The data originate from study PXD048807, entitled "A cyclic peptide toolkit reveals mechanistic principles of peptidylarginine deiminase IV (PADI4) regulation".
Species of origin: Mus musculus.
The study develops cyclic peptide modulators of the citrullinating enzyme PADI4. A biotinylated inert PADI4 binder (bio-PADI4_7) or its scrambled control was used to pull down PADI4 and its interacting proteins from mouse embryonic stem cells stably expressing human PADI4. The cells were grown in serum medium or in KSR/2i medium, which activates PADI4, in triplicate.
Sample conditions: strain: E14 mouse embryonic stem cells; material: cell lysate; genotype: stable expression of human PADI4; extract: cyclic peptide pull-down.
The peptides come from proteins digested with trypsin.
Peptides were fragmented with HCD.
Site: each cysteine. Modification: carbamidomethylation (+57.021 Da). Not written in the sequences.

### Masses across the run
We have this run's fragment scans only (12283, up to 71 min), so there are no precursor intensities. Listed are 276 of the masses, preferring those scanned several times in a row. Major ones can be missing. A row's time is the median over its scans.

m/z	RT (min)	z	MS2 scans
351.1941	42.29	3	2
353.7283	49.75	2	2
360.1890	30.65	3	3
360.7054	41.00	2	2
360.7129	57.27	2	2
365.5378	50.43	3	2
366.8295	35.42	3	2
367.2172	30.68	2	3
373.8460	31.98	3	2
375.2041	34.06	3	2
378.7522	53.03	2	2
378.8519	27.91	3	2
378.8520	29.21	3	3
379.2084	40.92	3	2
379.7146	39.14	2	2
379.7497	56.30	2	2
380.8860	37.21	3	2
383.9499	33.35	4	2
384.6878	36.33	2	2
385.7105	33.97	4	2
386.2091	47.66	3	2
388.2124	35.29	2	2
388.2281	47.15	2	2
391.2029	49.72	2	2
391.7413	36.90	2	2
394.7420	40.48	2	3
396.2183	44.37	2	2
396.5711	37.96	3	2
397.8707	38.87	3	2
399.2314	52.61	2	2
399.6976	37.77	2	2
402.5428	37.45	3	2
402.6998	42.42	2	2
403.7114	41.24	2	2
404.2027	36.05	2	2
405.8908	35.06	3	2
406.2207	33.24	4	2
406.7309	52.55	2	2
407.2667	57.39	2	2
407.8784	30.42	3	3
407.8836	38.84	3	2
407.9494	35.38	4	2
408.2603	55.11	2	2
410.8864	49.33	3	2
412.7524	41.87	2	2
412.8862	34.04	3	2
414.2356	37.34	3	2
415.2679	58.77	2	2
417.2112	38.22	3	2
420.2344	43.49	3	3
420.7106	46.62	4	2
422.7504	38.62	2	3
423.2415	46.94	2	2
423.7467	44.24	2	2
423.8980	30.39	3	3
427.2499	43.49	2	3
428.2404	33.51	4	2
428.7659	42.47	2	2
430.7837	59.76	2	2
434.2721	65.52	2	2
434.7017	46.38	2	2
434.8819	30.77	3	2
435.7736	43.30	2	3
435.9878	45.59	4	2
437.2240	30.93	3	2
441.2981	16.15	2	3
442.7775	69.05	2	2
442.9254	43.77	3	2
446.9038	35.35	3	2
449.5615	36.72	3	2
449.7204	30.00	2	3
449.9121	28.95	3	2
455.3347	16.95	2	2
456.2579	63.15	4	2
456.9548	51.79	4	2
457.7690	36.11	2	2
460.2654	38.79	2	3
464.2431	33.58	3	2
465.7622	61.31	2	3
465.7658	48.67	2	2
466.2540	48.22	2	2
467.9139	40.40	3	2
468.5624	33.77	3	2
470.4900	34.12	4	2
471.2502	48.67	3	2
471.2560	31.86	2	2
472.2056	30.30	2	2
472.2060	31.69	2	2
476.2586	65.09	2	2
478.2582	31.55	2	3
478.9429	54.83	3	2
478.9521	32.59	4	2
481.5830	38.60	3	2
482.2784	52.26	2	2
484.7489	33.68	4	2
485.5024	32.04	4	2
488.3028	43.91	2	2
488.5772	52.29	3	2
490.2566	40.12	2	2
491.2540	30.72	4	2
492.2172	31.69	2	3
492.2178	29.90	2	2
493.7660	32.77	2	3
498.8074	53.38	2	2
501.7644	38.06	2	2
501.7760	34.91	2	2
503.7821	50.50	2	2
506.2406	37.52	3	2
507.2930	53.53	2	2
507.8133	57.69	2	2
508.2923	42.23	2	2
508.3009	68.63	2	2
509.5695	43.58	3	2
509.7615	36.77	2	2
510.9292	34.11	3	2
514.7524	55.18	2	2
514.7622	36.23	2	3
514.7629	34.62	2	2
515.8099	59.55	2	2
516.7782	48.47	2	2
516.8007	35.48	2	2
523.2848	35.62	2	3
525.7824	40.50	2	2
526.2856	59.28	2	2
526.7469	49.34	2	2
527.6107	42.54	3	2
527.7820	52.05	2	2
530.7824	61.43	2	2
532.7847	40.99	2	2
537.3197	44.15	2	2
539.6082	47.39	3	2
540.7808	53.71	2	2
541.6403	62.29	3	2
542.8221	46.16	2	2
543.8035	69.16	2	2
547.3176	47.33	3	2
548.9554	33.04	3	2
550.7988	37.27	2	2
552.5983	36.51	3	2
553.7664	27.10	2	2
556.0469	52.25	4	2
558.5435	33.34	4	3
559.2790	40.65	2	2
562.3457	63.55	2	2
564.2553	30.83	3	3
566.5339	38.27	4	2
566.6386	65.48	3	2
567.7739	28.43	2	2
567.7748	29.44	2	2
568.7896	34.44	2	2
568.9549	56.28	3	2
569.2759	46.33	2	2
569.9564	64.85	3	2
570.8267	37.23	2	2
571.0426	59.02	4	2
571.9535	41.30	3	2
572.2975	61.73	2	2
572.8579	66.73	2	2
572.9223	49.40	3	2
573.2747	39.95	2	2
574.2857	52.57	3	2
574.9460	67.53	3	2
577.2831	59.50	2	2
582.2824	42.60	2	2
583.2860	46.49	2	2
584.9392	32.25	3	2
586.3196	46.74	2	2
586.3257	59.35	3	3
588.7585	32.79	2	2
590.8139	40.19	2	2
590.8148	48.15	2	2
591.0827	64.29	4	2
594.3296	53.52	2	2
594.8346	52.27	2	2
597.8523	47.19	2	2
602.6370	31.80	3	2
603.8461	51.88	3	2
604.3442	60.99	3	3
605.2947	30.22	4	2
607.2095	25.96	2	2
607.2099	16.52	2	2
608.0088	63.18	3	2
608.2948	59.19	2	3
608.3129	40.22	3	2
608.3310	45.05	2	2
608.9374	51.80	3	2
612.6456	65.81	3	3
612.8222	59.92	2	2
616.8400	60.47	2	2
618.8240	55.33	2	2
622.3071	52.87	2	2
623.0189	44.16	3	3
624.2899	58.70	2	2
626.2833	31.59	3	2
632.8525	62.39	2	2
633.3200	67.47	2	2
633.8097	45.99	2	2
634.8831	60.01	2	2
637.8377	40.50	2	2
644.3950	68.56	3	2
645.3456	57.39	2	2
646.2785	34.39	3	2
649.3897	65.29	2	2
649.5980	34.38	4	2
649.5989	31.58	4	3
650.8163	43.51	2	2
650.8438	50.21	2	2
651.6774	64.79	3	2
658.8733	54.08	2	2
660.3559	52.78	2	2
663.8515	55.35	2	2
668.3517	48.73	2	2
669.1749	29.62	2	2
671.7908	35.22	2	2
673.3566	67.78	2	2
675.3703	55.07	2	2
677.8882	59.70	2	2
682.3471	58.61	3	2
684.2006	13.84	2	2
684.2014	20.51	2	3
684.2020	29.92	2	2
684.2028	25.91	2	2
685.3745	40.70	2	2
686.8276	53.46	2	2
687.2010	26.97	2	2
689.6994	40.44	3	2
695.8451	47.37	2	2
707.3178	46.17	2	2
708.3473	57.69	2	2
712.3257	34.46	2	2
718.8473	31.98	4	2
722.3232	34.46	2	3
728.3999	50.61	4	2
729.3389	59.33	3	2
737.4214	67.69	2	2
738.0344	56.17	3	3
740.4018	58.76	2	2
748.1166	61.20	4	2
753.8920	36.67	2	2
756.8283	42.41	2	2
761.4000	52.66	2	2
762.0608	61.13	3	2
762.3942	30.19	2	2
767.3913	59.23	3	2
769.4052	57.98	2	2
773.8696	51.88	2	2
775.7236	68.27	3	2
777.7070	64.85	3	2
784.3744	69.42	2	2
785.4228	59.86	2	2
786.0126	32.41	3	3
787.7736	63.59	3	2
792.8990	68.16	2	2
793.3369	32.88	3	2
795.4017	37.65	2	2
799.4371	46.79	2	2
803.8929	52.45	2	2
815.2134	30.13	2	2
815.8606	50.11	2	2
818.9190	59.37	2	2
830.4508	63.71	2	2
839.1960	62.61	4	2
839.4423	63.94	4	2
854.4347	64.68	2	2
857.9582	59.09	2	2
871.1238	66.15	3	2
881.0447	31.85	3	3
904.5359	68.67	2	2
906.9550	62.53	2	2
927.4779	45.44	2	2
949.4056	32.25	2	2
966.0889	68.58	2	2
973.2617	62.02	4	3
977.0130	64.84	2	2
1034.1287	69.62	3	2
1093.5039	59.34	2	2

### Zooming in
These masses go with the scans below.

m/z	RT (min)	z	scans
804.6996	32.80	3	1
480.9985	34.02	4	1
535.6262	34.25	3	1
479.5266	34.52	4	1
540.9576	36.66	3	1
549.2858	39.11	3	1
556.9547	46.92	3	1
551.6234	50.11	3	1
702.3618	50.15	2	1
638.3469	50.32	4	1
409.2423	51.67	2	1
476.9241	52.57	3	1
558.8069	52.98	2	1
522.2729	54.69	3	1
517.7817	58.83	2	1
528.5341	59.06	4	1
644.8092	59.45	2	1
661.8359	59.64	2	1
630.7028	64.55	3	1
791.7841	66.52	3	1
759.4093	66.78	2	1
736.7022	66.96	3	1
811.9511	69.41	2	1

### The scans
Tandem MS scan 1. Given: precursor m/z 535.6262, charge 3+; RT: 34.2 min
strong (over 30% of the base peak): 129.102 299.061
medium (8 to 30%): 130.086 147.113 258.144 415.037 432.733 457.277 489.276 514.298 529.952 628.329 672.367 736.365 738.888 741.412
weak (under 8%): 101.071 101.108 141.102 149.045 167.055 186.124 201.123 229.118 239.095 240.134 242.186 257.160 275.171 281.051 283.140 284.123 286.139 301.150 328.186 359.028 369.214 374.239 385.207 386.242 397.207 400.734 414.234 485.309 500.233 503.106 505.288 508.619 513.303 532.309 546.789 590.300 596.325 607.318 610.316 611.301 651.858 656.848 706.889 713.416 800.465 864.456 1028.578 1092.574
Shortlist:
- KGDIVDIKGM[Oxidation]GTVQK [99%]
Fragment matches: 129.102 = y1-H2O; 628.329 = b6; 489.276 = y9^2; 736.365 = y7; 672.367 = y7-CH4SO; 147.113 = y1; 130.086 = y1-NH3; 258.144 = y2-NH3; 432.733 = y8^2; 741.412 = b7; 457.277 = y4-H2O; 529.952 = prec-NH3^3; 514.298 = y5-H2O; 738.888 = y14^2; 611.301 = b6-NH3; 414.234 = b4; 286.139 = internal-GDI; 275.171 = y2; 513.303 = b5; 301.150 = b3; 706.889 = y14-CH4SO^2; 257.160 = y2-H2O; 864.456 = y8; 532.309 = y5; 101.071 = imm Q; 284.123 = b3-NH3; 201.123 = internal-TV; 400.734 = y8-CH4SO^2; 242.186 = internal-IK; 596.325 = y11^2; 607.318 = b12-H2O^2; 800.465 = y8-CH4SO; 546.789 = y10^2; 186.124 = b2; 713.416 = a7; 386.242 = a4; 485.309 = a5; 385.207 = internal-GDIV; 328.186 = internal-DIV; 397.207 = b4-NH3; 283.140 = b3-H2O; 374.239 = y3; 229.118 = internal-DI; 1092.574 = y10; 656.848 = b13-H2O^2; 610.316 = b6-H2O; 1028.578 = y10-CH4SO; 101.108 = a1

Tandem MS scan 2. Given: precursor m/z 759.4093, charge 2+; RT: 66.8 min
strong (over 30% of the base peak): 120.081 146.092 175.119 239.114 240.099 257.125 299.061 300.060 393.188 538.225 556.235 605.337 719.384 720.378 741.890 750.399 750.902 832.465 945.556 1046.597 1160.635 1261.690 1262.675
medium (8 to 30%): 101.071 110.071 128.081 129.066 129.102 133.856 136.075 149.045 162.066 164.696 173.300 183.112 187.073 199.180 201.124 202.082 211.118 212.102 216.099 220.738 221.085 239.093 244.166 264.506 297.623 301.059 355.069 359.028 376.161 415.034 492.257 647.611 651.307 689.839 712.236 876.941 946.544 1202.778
Shortlist:
- QQTNTLLNLVW[Dioxidation]R [90%]
Fragment matches: 832.465 = y6; 719.384 = y5; 750.902 = prec-H2O^2 M+1; 750.399 = prec-H2O^2; 945.556 = y7; 240.099 = b2-NH3; 1261.690 = y10; 239.114 = b2-H2O; 257.125 = b2; 175.119 = y1; 1046.597 = y8; 1160.635 = y9; 605.337 = y4; 393.188 = y2; 556.235 = b5-NH3; 376.161 = y2-NH3; 216.099 = internal-TN; 492.257 = y3; 101.071 = a1

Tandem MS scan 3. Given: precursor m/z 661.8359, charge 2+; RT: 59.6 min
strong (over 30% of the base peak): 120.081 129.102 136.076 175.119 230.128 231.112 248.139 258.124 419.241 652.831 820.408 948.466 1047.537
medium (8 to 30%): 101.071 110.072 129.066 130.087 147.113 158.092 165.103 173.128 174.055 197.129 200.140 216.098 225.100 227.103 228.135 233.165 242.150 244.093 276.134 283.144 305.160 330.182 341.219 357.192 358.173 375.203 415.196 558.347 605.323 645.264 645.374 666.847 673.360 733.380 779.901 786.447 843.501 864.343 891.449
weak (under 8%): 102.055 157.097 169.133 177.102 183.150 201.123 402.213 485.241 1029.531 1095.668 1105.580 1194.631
Shortlist:
- QFVGASQWPFR [99%]
Fragment matches: 948.466 = y8; 120.081 = imm F; 175.119 = y1; 1047.537 = y9; 248.139 = a2; 258.124 = b2-H2O; 652.831 = prec-H2O^2; 129.102 = internal-VG-CO; 419.241 = y3; 820.408 = y6; 415.196 = b4-NH3; 358.173 = b3-NH3; 891.449 = y7; 276.134 = b2; 605.323 = y4; 733.380 = y5; 228.135 = internal-VGA; 375.203 = b3; 305.160 = y2-NH3; 101.071 = a1; 357.192 = b3-H2O; 216.098 = internal-SQ; 129.066 = internal-GA; 158.092 = y1-NH3; 1029.531 = y9-H2O; 157.097 = internal-VG; 402.213 = y3-NH3

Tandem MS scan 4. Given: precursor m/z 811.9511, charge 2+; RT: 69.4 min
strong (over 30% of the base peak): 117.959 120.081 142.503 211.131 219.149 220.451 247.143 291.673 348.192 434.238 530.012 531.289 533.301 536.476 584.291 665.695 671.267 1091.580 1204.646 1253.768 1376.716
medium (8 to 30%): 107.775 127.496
Shortlist:
- FVIATSTKVDISDVK [35%]
Fragment matches: 120.081 = imm F; 219.149 = a2; 1091.580 = y10; 247.143 = b2

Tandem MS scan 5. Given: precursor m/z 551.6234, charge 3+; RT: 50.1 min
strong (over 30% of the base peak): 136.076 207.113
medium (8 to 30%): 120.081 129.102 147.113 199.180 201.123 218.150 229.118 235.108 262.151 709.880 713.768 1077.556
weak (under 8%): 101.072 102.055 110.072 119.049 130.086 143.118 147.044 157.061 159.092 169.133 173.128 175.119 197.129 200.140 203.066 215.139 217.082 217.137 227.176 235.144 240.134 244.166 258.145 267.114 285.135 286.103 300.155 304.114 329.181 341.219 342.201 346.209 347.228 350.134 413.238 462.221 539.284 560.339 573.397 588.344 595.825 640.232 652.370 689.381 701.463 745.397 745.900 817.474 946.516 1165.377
Shortlist:
- YADLLMEKETLQAK [99%]
Fragment matches: 136.076 = imm Y; 207.113 = a2; 129.102 = y1-H2O; 147.113 = y1; 199.180 = internal-LL-CO; 201.123 = y2-NH3; 709.880 = y12^2; 229.118 = internal-DL; 235.108 = b2; 218.150 = y2; 1077.556 = y9; 130.086 = y1-NH3; 300.155 = internal-ADL; 745.900 = y13^2 M+1; 745.397 = y13^2; 946.516 = y8; 227.176 = internal-LL; 817.474 = y7; 595.825 = y10^2; 689.381 = y6; 342.201 = internal-DLL; 652.370 = y11^2; 539.284 = y9^2; 350.134 = b3; 102.055 = imm E; 560.339 = y5; 101.072 = imm Q; 200.140 = y2-H2O; 329.181 = y3-NH3; 258.145 = internal-EK; 197.129 = internal-TL-H2O; 413.238 = internal-ADLL; 346.209 = y3; 215.139 = internal-TL; 240.134 = internal-EK-H2O

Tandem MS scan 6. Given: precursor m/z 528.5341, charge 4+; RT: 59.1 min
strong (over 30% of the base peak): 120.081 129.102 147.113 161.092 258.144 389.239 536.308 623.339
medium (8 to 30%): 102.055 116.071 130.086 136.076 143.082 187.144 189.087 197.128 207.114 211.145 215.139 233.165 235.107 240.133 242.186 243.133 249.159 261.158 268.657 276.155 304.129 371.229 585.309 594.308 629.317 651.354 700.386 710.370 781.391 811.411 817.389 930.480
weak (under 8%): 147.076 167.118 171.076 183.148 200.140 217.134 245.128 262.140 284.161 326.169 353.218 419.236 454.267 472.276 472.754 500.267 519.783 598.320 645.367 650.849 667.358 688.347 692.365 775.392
Shortlist:
- STLKEEEIKEITSSFLEK [99%]
Fragment matches: 129.102 = y1-H2O; 120.081 = imm F; 389.239 = y3; 536.308 = y4; 147.113 = y1; 258.144 = y2-H2O; 623.339 = y5; 161.092 = a2; 189.087 = b2; 276.155 = y2; 710.370 = y6; 215.139 = internal-TL; 207.114 = internal-SF-CO; 594.308 = b10^2; 130.086 = y1-NH3; 817.389 = b7; 930.480 = b8; 242.186 = internal-LK; 371.229 = y3-H2O; 235.107 = internal-SF; 243.133 = internal-EI; 811.411 = y7; 187.144 = internal-TL-CO; 651.354 = b11^2 M+1; 233.165 = internal-FL-CO; 102.055 = imm E; 268.657 = y4^2; 197.128 = internal-TL-H2O; 261.158 = internal-FL; 585.309 = b10-H2O^2; 692.365 = y6-H2O; 284.161 = b3-H2O; 688.347 = b6; 472.276 = internal-TLKE; 171.076 = b2-H2O; 500.267 = internal-LKEE; 650.849 = b11^2

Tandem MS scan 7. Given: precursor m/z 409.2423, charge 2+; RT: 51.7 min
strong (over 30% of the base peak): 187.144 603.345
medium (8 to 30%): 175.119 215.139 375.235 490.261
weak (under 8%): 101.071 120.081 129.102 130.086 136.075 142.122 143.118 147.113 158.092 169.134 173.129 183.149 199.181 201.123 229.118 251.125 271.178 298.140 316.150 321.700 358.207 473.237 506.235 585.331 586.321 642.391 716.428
Shortlist:
- TLLDSLR [99%]
Fragment matches: 187.144 = a2; 603.345 = y5; 375.235 = y3; 490.261 = y4; 215.139 = b2; 175.119 = y1; 716.428 = y6; 201.123 = internal-SL; 316.150 = internal-LDS; 586.321 = y5-NH3; 158.092 = y1-NH3; 358.207 = y3-NH3; 271.178 = y2-NH3; 173.129 = internal-SL-CO; 229.118 = internal-LD; 473.237 = y4-NH3; 585.331 = y5-H2O; 298.140 = internal-LDS-H2O

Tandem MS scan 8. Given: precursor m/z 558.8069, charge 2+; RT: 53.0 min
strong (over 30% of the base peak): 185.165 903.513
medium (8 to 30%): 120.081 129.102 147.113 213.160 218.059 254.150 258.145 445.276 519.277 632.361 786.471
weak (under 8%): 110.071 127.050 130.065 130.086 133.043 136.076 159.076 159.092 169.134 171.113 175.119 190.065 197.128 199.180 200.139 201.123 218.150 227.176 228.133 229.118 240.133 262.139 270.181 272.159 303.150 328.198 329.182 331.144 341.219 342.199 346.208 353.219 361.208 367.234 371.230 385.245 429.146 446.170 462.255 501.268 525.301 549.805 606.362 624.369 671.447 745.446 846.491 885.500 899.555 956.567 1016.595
Shortlist:
- CGLDLIVQAK [99%]
Fragment matches: 218.059 = b2; 129.102 = y1-H2O; 445.276 = y4; 147.113 = y1; 786.471 = y7; 331.144 = b3; 133.043 = a1; 346.208 = y3; 218.150 = y2; 201.123 = y2-NH3; 671.447 = y6; 130.086 = y1-NH3; 446.170 = b4; 329.182 = y3-NH3; 328.198 = y3-H2O; 190.065 = a2; 549.805 = prec-H2O^2; 899.555 = y8; 303.150 = a3; 341.219 = internal-IVQ; 200.139 = y2-H2O
Likely interfering peptide: VIGTLLGTVDK (2+, m/z 558.34): 213.160 = b2; 262.139 = y2; 270.181 = b3; 361.208 = y3; 371.230 = b4; 462.255 = y4; 519.277 = y5; 632.361 = y6; 745.446 = y7; 846.491 = y8; 903.513 = y9; 1016.595 = y10

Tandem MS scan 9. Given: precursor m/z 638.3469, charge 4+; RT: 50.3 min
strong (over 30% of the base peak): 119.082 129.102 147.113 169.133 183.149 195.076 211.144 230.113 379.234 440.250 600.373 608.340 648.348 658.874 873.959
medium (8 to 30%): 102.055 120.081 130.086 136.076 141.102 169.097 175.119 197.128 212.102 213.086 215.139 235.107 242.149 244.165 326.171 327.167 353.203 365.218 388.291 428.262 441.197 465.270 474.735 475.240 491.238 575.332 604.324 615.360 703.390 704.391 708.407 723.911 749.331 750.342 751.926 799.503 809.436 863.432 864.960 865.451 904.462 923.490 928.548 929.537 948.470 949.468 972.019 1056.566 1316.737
Shortlist:
- TQPIPAPVEDSVSSTIEAKPDLKK [99%]
Fragment matches: 230.113 = b2; 608.340 = b6; 183.149 = internal-PI-CO; 129.102 = y1-H2O; 648.348 = y18^3; 658.874 = y12^2; 440.250 = b4; 169.133 = internal-PV-CO; 379.234 = internal-PIPA; 147.113 = y1; 873.959 = y16^2; 600.373 = y5; 211.144 = internal-PI; 197.128 = internal-PV; 809.436 = y15^2; 388.291 = y3; 326.171 = internal-PVE; 799.503 = y7; 928.548 = y8; 169.097 = internal-PA; 972.019 = y18^2; 751.926 = y14^2; 441.197 = internal-PVED; 130.086 = y1-NH3; 615.360 = y11^2; 865.451 = y16-NH3^2; 708.407 = y13^2; 864.960 = y16-H2O^2; 1316.737 = y12; 141.102 = internal-PA-CO; 215.139 = internal-TI; 212.102 = b2-H2O; 213.086 = b2-NH3; 365.218 = internal-PAPV; 327.167 = b3; 102.055 = imm E; 923.490 = y17^2

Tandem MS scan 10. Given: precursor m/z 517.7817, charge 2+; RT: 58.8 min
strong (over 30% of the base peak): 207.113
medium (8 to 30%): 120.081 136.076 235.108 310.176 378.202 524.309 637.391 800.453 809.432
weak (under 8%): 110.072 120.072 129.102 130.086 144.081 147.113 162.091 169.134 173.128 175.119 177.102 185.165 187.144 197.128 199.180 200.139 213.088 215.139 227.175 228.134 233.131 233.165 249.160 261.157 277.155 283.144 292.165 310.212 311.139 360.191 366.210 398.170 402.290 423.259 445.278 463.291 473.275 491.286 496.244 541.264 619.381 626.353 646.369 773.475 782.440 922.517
Shortlist:
- SFYLTLYK [99%]
Fragment matches: 207.113 = a2; 136.076 = imm Y; 800.453 = y6; 120.081 = imm F; 310.176 = y2; 235.108 = b2; 524.309 = y4; 637.391 = y5; 378.202 = internal-YLT; 129.102 = y1-H2O; 360.191 = internal-YLT-H2O; 147.113 = y1; 423.259 = y3; 249.160 = internal-YL-CO; 277.155 = internal-YL; 130.086 = y1-NH3; 215.139 = internal-LT; 283.144 = internal-FY-CO; 292.165 = y2-H2O; 491.286 = internal-YLTL; 619.381 = y5-H2O; 187.144 = internal-LT-CO; 197.128 = internal-LT-H2O; 398.170 = b3; 782.440 = y6-H2O; 311.139 = internal-FY

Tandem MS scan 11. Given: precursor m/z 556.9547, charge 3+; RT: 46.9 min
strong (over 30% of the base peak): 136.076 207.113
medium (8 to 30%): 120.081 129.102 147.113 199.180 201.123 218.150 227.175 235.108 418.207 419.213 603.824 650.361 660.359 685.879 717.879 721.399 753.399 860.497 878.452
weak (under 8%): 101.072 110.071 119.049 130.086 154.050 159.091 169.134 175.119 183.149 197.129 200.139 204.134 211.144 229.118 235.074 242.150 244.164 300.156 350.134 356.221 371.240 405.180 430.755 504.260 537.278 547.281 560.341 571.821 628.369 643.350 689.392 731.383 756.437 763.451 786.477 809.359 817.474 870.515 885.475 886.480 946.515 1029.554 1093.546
Relative to scan 5, this peptide measures about 15.99 Da heavier. The peaks in common include scan 5's b2, b3, y1, y2, y5, y7 and y8. Moved by the same mass, divided by the ion's charge: that scan's y9 to 1093.546, y9^2 to 547.281, y10^2 to 603.824, y11^2 to 660.359, y12^2 to 717.879.
Shortlist:
- YADLLM[Oxidation]EKETLQAK [99%]
Fragment matches: 136.076 = imm Y; 207.113 = a2; 129.102 = y1-H2O; 199.180 = internal-LL-CO; 717.879 = y12^2; 685.879 = y12-CH4SO^2; 147.113 = y1; 660.359 = y11^2; 235.108 = b2; 753.399 = y13^2; 218.150 = y2; 227.175 = internal-LL; 721.399 = y13-CH4SO^2; 603.824 = y10^2; 201.123 = y2-NH3; 229.118 = internal-DL; 130.086 = y1-NH3; 405.180 = internal-M[Oxidation]EK; 946.515 = y8; 571.821 = y10-CH4SO^2; 547.281 = y9^2; 350.134 = b3; 1029.554 = y9-CH4SO; 300.156 = internal-ADL; 817.474 = y7; 628.369 = y11-CH4SO^2; 1093.546 = y9; 200.139 = y2-H2O; 101.072 = imm Q; 242.150 = internal-LQ; 560.341 = y5

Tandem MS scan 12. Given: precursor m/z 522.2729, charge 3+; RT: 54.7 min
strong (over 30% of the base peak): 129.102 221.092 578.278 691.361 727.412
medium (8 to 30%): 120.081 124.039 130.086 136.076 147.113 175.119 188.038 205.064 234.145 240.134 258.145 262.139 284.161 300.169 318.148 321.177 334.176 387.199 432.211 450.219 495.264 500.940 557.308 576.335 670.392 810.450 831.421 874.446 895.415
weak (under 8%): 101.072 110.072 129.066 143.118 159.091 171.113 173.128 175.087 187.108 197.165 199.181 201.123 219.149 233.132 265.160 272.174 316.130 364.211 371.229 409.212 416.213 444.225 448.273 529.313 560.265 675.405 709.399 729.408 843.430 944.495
Shortlist:
- KEWLLGM[Oxidation]LGAESSK [99%]
Fragment matches: 578.278 = y6; 691.361 = y7; 129.102 = y1-H2O; 727.412 = b6; 557.308 = b4; 321.177 = y3; 147.113 = y1; 874.446 = b7; 234.145 = y2; 205.064 = internal-GM[Oxidation]; 450.219 = y4; 810.450 = b7-CH4SO; 258.145 = b2; 670.392 = b5; 500.940 = prec-CH4SO^3; 895.415 = y9; 831.421 = y9-CH4SO; 240.134 = b2-H2O; 130.086 = y1-NH3; 432.211 = y4-H2O; 300.169 = internal-WL; 318.148 = internal-LGM[Oxidation]; 272.174 = internal-WL-CO; 364.211 = b6^2; 101.072 = internal-GA-CO; 129.066 = internal-GA; 143.118 = internal-LG-CO; 171.113 = internal-LG; 159.091 = imm W; 529.313 = a4; 560.265 = y6-H2O; 444.225 = b3; 316.130 = internal-EW; 709.399 = b6-H2O

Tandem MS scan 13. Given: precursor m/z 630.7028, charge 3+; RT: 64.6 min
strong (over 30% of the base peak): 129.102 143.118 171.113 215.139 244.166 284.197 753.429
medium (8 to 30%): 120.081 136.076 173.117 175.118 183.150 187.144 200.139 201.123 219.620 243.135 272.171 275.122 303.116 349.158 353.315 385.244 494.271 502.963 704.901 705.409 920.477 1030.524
Shortlist:
- GLLTPPSSPLELLEAKPK [90%]
Fragment matches: 143.118 = a2; 244.166 = y2; 129.102 = y1-H2O; 171.113 = b2; 215.139 = internal-LT; 284.197 = b3; 705.409 = y13^2 M+1; 385.244 = b4; 704.901 = y13^2; 200.139 = internal-AK; 187.144 = internal-LT-CO; 243.135 = internal-LE

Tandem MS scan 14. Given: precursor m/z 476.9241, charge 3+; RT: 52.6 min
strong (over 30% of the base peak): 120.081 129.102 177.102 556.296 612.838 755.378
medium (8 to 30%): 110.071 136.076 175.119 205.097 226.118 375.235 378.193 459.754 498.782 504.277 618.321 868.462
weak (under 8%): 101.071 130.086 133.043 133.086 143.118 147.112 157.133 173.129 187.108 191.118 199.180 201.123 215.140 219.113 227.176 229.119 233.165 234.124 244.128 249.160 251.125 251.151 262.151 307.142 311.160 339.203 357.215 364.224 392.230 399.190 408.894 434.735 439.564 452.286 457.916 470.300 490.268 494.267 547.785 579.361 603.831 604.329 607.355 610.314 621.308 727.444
Shortlist:
- GFLDKLHNEISR [99%]
Fragment matches: 177.102 = a2; 120.081 = imm F; 612.838 = y10^2; 556.296 = y9^2; 755.378 = y6; 618.321 = y5; 498.782 = y8^2; 378.193 = y6^2; 205.097 = b2; 175.119 = y1; 868.462 = y7; 375.235 = y3; 504.277 = y4; 110.071 = imm H; 408.894 = y10^3; 244.128 = y4-NH3^2; 434.735 = y7^2; 547.785 = y9-NH3^2; 262.151 = y2; 470.300 = internal-LDKL; 604.329 = y10-NH3^2; 357.215 = internal-LDK; 201.123 = internal-IS; 457.916 = y11^3; 251.151 = internal-LH; 603.831 = y10-H2O^2; 229.119 = internal-LD; 173.129 = internal-IS-CO; 490.268 = y8-NH3^2

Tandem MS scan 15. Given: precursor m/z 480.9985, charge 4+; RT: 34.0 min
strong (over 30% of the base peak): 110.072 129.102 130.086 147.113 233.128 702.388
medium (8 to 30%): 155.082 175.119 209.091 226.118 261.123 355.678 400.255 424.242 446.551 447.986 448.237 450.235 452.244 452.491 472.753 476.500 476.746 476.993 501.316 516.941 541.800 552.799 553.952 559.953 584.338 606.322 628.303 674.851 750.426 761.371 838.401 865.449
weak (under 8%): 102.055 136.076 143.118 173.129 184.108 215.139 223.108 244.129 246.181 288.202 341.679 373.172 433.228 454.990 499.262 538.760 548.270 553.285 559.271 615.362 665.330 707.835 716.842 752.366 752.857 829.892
Shortlist:
- DKESLHENLRDPSPGVK [99%]
Fragment matches: 129.102 = y1-H2O; 130.086 = y1-NH3; 147.113 = y1; 110.072 = imm H; 400.255 = y4; 450.235 = y12^3; 606.322 = y11^2; 226.118 = b2-H2O; 584.338 = y6; 838.401 = b15^2; 476.746 = prec-NH3^4; 674.851 = y12^2; 559.953 = y15^3; 476.993 = prec-NH3^4 M+1; 452.244 = y16^4; 452.491 = y16^4 M+1; 446.551 = b11^3; 516.941 = y14^3; 155.082 = internal-PG; 541.800 = y10^2; 355.678 = b6^2; 476.500 = prec-H2O^4; 761.371 = b13^2; 829.892 = b15-NH3^2; 559.271 = b15^3; 102.055 = imm E; 752.857 = b13-NH3^2; 752.366 = b13-H2O^2; 246.181 = y2; 499.262 = internal-NLRD; 373.172 = b3; 244.129 = b2

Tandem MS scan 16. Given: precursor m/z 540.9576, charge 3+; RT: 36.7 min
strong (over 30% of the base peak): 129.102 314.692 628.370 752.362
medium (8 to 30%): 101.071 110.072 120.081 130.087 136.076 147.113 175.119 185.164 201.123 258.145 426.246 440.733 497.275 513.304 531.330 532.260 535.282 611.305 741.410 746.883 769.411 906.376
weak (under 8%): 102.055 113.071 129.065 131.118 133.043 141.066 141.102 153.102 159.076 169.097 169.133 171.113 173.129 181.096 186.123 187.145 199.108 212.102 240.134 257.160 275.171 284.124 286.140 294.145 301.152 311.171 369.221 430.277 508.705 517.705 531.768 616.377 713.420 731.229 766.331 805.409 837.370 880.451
Compared with scan 1, the neutral mass is about 15.99 Da heavier. The peaks in common include that scan's b2, b3, b5, b7, y1 and y2. Moved by the same mass, divided by the ion's charge: that scan's y7 to 752.362, y8 to 880.451, y8^2 to 440.733, y9^2 to 497.275, y14^2 to 746.883.
Shortlist:
- KGDIVDIKGM[Dioxidation]GTVQK [85%]
Fragment matches: 129.102 = y1-H2O; 752.362 = y7; 147.113 = y1; 497.275 = y9^2; 130.087 = y1-NH3; 440.733 = y8^2; 535.282 = prec-NH3^3; 101.071 = imm Q; 513.304 = b5; 746.883 = y14^2; 741.410 = b7; 258.145 = y2-NH3; 611.305 = b6-NH3; 880.451 = y8; 257.160 = b5^2; 275.171 = y2; 286.140 = internal-GDI; 199.108 = b4-NH3^2; 169.097 = b2-NH3; 186.123 = b2; 301.152 = b3; 713.420 = a7; 284.124 = b3-NH3

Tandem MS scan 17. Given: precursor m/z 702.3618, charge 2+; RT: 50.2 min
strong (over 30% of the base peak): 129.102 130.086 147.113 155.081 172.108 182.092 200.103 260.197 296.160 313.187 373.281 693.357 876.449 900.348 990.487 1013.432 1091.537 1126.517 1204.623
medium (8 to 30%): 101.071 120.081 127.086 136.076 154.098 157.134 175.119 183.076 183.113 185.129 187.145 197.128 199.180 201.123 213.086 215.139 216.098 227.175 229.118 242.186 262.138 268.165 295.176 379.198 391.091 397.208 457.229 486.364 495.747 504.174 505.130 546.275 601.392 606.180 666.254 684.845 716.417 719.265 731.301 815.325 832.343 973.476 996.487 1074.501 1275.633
Shortlist:
- QALTNCDDILIK [99%]
Fragment matches: 147.113 = y1; 200.103 = b2; 260.197 = y2; 693.357 = prec-H2O^2; 1091.537 = y9; 129.102 = y1-H2O; 990.487 = y8; 172.108 = a2; 130.086 = y1-NH3; 313.187 = b3; 373.281 = y3; 182.092 = b2-H2O; 876.449 = y7; 296.160 = b3-NH3; 900.348 = b8-H2O; 1126.517 = b10-H2O; 1204.623 = y10; 1013.432 = b9-H2O; 486.364 = y4; 215.139 = internal-LT; 397.208 = b4-NH3; 187.145 = internal-LT-CO; 201.123 = internal-DI-CO; 601.392 = y5; 716.417 = y6; 295.176 = b3-H2O; 157.134 = internal-AL-CO; 183.076 = b2-NH3; 101.071 = a1; 197.128 = internal-LT-H2O; 216.098 = internal-TN; 505.130 = internal-NCDD; 185.129 = internal-AL; 546.275 = y9^2; 199.180 = internal-IL-CO; 229.118 = internal-DI; 504.174 = internal-CDDI; 391.091 = internal-CDD; 227.175 = internal-IL; 242.186 = y2-H2O; 457.229 = internal-DDIL; 495.747 = y8^2

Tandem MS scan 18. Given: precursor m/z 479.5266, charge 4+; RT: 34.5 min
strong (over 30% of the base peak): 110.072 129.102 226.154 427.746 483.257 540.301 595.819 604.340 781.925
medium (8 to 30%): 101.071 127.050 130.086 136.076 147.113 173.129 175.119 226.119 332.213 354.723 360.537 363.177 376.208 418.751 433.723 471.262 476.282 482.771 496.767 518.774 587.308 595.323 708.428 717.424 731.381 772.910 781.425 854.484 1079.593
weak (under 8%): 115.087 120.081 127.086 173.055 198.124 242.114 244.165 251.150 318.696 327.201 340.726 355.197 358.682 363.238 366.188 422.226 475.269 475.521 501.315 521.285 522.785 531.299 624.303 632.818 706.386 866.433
Shortlist:
- KPKPGSLQPQHLQSTIR [99%]
Fragment matches: 540.301 = y9^2; 226.154 = b2; 604.340 = y5; 110.072 = imm H; 483.257 = y8-NH3^2; 781.925 = y14^2 M+1; 595.819 = y10-NH3^2; 427.746 = y7^2; 854.484 = y7; 781.425 = y14^2; 717.424 = y6; 476.282 = y4; 175.119 = y1; 226.119 = internal-QP; 1079.593 = y9; 101.071 = imm Q; 595.323 = y10-H2O^2; 360.537 = y9^3; 772.910 = y14-NH3^2; 354.723 = b7^2; 482.771 = y8-H2O^2; 363.177 = internal-PQH; 587.308 = y5-NH3; 418.751 = b8^2; 521.285 = y14^3; 198.124 = internal-QP-CO; 475.521 = prec-NH3^4 M+1; 242.114 = internal-PGS; 475.269 = prec-NH3^4; 251.150 = internal-HL; 355.197 = internal-PGSL

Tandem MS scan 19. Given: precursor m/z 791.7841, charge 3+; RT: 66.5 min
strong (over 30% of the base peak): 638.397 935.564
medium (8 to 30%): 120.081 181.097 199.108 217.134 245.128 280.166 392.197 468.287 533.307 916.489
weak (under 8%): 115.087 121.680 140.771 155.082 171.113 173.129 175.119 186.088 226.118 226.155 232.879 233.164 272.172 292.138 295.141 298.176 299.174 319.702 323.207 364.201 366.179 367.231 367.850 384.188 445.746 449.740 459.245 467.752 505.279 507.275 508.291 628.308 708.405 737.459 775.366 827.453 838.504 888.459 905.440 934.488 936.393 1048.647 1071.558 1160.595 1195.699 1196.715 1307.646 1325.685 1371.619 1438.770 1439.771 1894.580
Shortlist:
- EPPKVPQSAPFFIPTVPGLVPR [90%]
Fragment matches: 935.564 = y9; 638.397 = y6; 120.081 = imm F; 245.128 = internal-PF; 392.197 = internal-PFF; 916.489 = b9-H2O; 199.108 = a2; 217.134 = internal-PF-CO; 280.166 = internal-PTV-H2O; 533.307 = b5-H2O; 468.287 = y9^2; 226.155 = internal-PK; 272.172 = y2; 226.118 = internal-PQ; 1048.647 = y10; 323.207 = internal-PPK; 319.702 = y6^2; 298.176 = internal-PTV; 384.188 = internal-PQSA; 1439.771 = b13 M+1; 737.459 = y7; 295.141 = internal-FF; 171.113 = internal-GL; 467.752 = b9^2; 175.119 = y1; 505.279 = internal-PFFI; 934.488 = b9; 1438.770 = b13; 507.275 = b10-H2O^2; 628.308 = internal-PQSAPF; 367.231 = internal-VPGL; 1325.685 = b12; 155.082 = internal-PG

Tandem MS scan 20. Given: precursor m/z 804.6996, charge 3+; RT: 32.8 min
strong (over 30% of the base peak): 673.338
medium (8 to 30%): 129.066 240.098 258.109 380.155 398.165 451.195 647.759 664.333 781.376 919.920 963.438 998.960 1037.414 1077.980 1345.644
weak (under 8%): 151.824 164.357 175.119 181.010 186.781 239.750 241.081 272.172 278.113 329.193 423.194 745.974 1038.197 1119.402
Shortlist:
- EQGTASNYTDPGGTKETSSATPGR [90%]
Fragment matches: 673.338 = y14^2; 240.098 = b2-H2O; 963.438 = y19^2; 919.920 = y18^2; 1345.644 = y14; 398.165 = b4-H2O; 1077.980 = y22^2; 998.960 = y20^2; 781.376 = y16^2; 664.333 = y14-H2O^2; 258.109 = b2; 329.193 = y3; 278.113 = internal-NY; 241.081 = b2-NH3; 175.119 = y1

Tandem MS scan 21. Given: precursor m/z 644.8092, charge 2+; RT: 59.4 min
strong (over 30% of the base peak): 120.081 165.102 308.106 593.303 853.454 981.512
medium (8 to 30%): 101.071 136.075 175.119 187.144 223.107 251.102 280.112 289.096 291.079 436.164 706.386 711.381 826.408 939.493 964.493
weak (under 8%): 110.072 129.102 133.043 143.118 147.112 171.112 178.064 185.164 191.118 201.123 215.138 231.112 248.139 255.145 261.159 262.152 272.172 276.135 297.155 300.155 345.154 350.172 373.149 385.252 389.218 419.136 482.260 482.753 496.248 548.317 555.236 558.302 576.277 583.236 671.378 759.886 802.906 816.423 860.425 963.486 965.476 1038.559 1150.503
Shortlist:
- FCQFLPSFSR [99%]
Fragment matches: 593.303 = y5; 120.081 = imm F; 853.454 = y7; 981.512 = y8; 308.106 = b2; 706.386 = y6; 436.164 = b3; 289.096 = internal-CQ; 175.119 = y1; 101.071 = imm Q; 964.493 = y8-NH3; 280.112 = a2; 576.277 = y5-NH3; 583.236 = b4; 133.043 = imm C(cam); 496.248 = y4; 482.260 = y8-H2O^2; 555.236 = a4; 276.135 = internal-QF; 248.139 = internal-QF-CO; 419.136 = b3-NH3; 262.152 = y2; 389.218 = internal-QFL; 297.155 = y5^2; 261.159 = internal-FL

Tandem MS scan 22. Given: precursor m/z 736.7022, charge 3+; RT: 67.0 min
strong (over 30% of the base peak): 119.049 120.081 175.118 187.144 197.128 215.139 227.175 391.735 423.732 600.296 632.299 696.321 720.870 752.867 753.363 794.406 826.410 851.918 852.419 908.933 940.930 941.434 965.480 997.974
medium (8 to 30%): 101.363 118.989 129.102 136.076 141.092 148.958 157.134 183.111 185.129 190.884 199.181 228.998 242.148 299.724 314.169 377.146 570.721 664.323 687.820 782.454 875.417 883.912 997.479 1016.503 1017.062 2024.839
Shortlist:
- ITLNDFLQGMNDIRPSAM[Oxidation]R [90%]
- ITLNDFLQGM[Oxidation]NDIRPSAMR [10%]
Same sequence; the site is what is uncertain.
Fragment matches (first sequence): 187.144 = a2; 215.139 = b2; 423.732 = y7^2; 696.321 = y12^2; 632.299 = y11^2; 908.933 = y16-CH4SO^2; 197.128 = b2-H2O; 941.434 = y16^2 M+1; 391.735 = y7-CH4SO^2; 600.296 = y11-CH4SO^2; 997.974 = y17^2 M+1; 794.406 = y14-CH4SO^2; 720.870 = y13-CH4SO^2; 940.930 = y16^2; 852.419 = y15-CH4SO^2 M+1; 120.081 = imm F; 175.118 = y1; 826.410 = y14^2; 753.363 = y13^2 M+1; 851.918 = y15-CH4SO^2; 752.867 = y13^2; 965.480 = y17-CH4SO^2; 664.323 = y12-CH4SO^2; 883.912 = y15^2; 997.479 = y17^2; 782.454 = y7-CH4SO; 377.146 = internal-NDF; 875.417 = y15-NH3^2; 687.820 = y12-NH3^2; 242.148 = internal-LQ

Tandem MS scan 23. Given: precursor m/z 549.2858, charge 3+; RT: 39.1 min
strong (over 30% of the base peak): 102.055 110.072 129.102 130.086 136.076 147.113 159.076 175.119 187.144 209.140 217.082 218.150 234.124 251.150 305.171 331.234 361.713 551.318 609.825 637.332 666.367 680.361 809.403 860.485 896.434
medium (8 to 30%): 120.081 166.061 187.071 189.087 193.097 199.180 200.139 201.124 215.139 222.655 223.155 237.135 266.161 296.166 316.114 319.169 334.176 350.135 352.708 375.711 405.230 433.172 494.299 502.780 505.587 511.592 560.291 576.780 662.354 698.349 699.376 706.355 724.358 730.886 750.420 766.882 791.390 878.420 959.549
Shortlist:
- LHKEELSEEGYLAK [99%]
Fragment matches: 129.102 = y1-H2O; 218.150 = y2; 251.150 = b2; 680.361 = y6; 147.113 = y1; 110.072 = imm H; 136.076 = imm Y; 551.318 = y5; 896.434 = y8; 809.403 = y7; 331.234 = y3; 130.086 = y1-NH3; 217.082 = internal-SE; 159.076 = internal-EG-CO; 102.055 = imm E; 637.332 = b5; 189.087 = internal-SE-CO; 187.071 = internal-EG; 223.155 = a2; 316.114 = internal-EEG; 375.711 = b6^2; 766.882 = y13^2; 662.354 = y6-H2O; 201.124 = y2-NH3; 511.592 = y13^3; 319.169 = b5^2; 200.139 = y2-H2O; 698.349 = y12^2; 334.176 = internal-GYL; 791.390 = y7-H2O; 266.161 = internal-HK; 350.135 = internal-EGY; 750.420 = b6; 576.780 = b10^2; 878.420 = y8-H2O; 494.299 = y4

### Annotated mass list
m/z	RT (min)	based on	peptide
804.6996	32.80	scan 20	EQGTASNYTDPGGTKETSSATPGR
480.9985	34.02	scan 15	DKESLHENLRDPSPGVK
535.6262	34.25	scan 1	KGDIVDIKGM[Oxidation]GTVQK
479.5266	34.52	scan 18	KPKPGSLQPQHLQSTIR
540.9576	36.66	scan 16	KGDIVDIKGM[Dioxidation]GTVQK
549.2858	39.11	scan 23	LHKEELSEEGYLAK
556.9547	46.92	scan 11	YADLLM[Oxidation]EKETLQAK
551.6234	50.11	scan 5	YADLLMEKETLQAK
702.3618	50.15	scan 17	QALTNCDDILIK
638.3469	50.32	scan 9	TQPIPAPVEDSVSSTIEAKPDLKK
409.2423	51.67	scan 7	TLLDSLR
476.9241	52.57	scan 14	GFLDKLHNEISR
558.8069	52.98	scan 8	CGLDLIVQAK
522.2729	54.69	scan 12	KEWLLGM[Oxidation]LGAESSK
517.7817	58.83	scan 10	SFYLTLYK
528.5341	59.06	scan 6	STLKEEEIKEITSSFLEK
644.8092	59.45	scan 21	FCQFLPSFSR
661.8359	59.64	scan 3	QFVGASQWPFR
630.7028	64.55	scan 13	GLLTPPSSPLELLEAKPK
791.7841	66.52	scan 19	EPPKVPQSAPFFIPTVPGLVPR
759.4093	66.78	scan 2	QQTNTLLNLVW[Dioxidation]R
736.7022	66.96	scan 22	ITLNDFLQGMNDIRPSAM[Oxidation]R (site uncertain)
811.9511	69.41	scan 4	FVIATSTKVDISDVK (only a guess)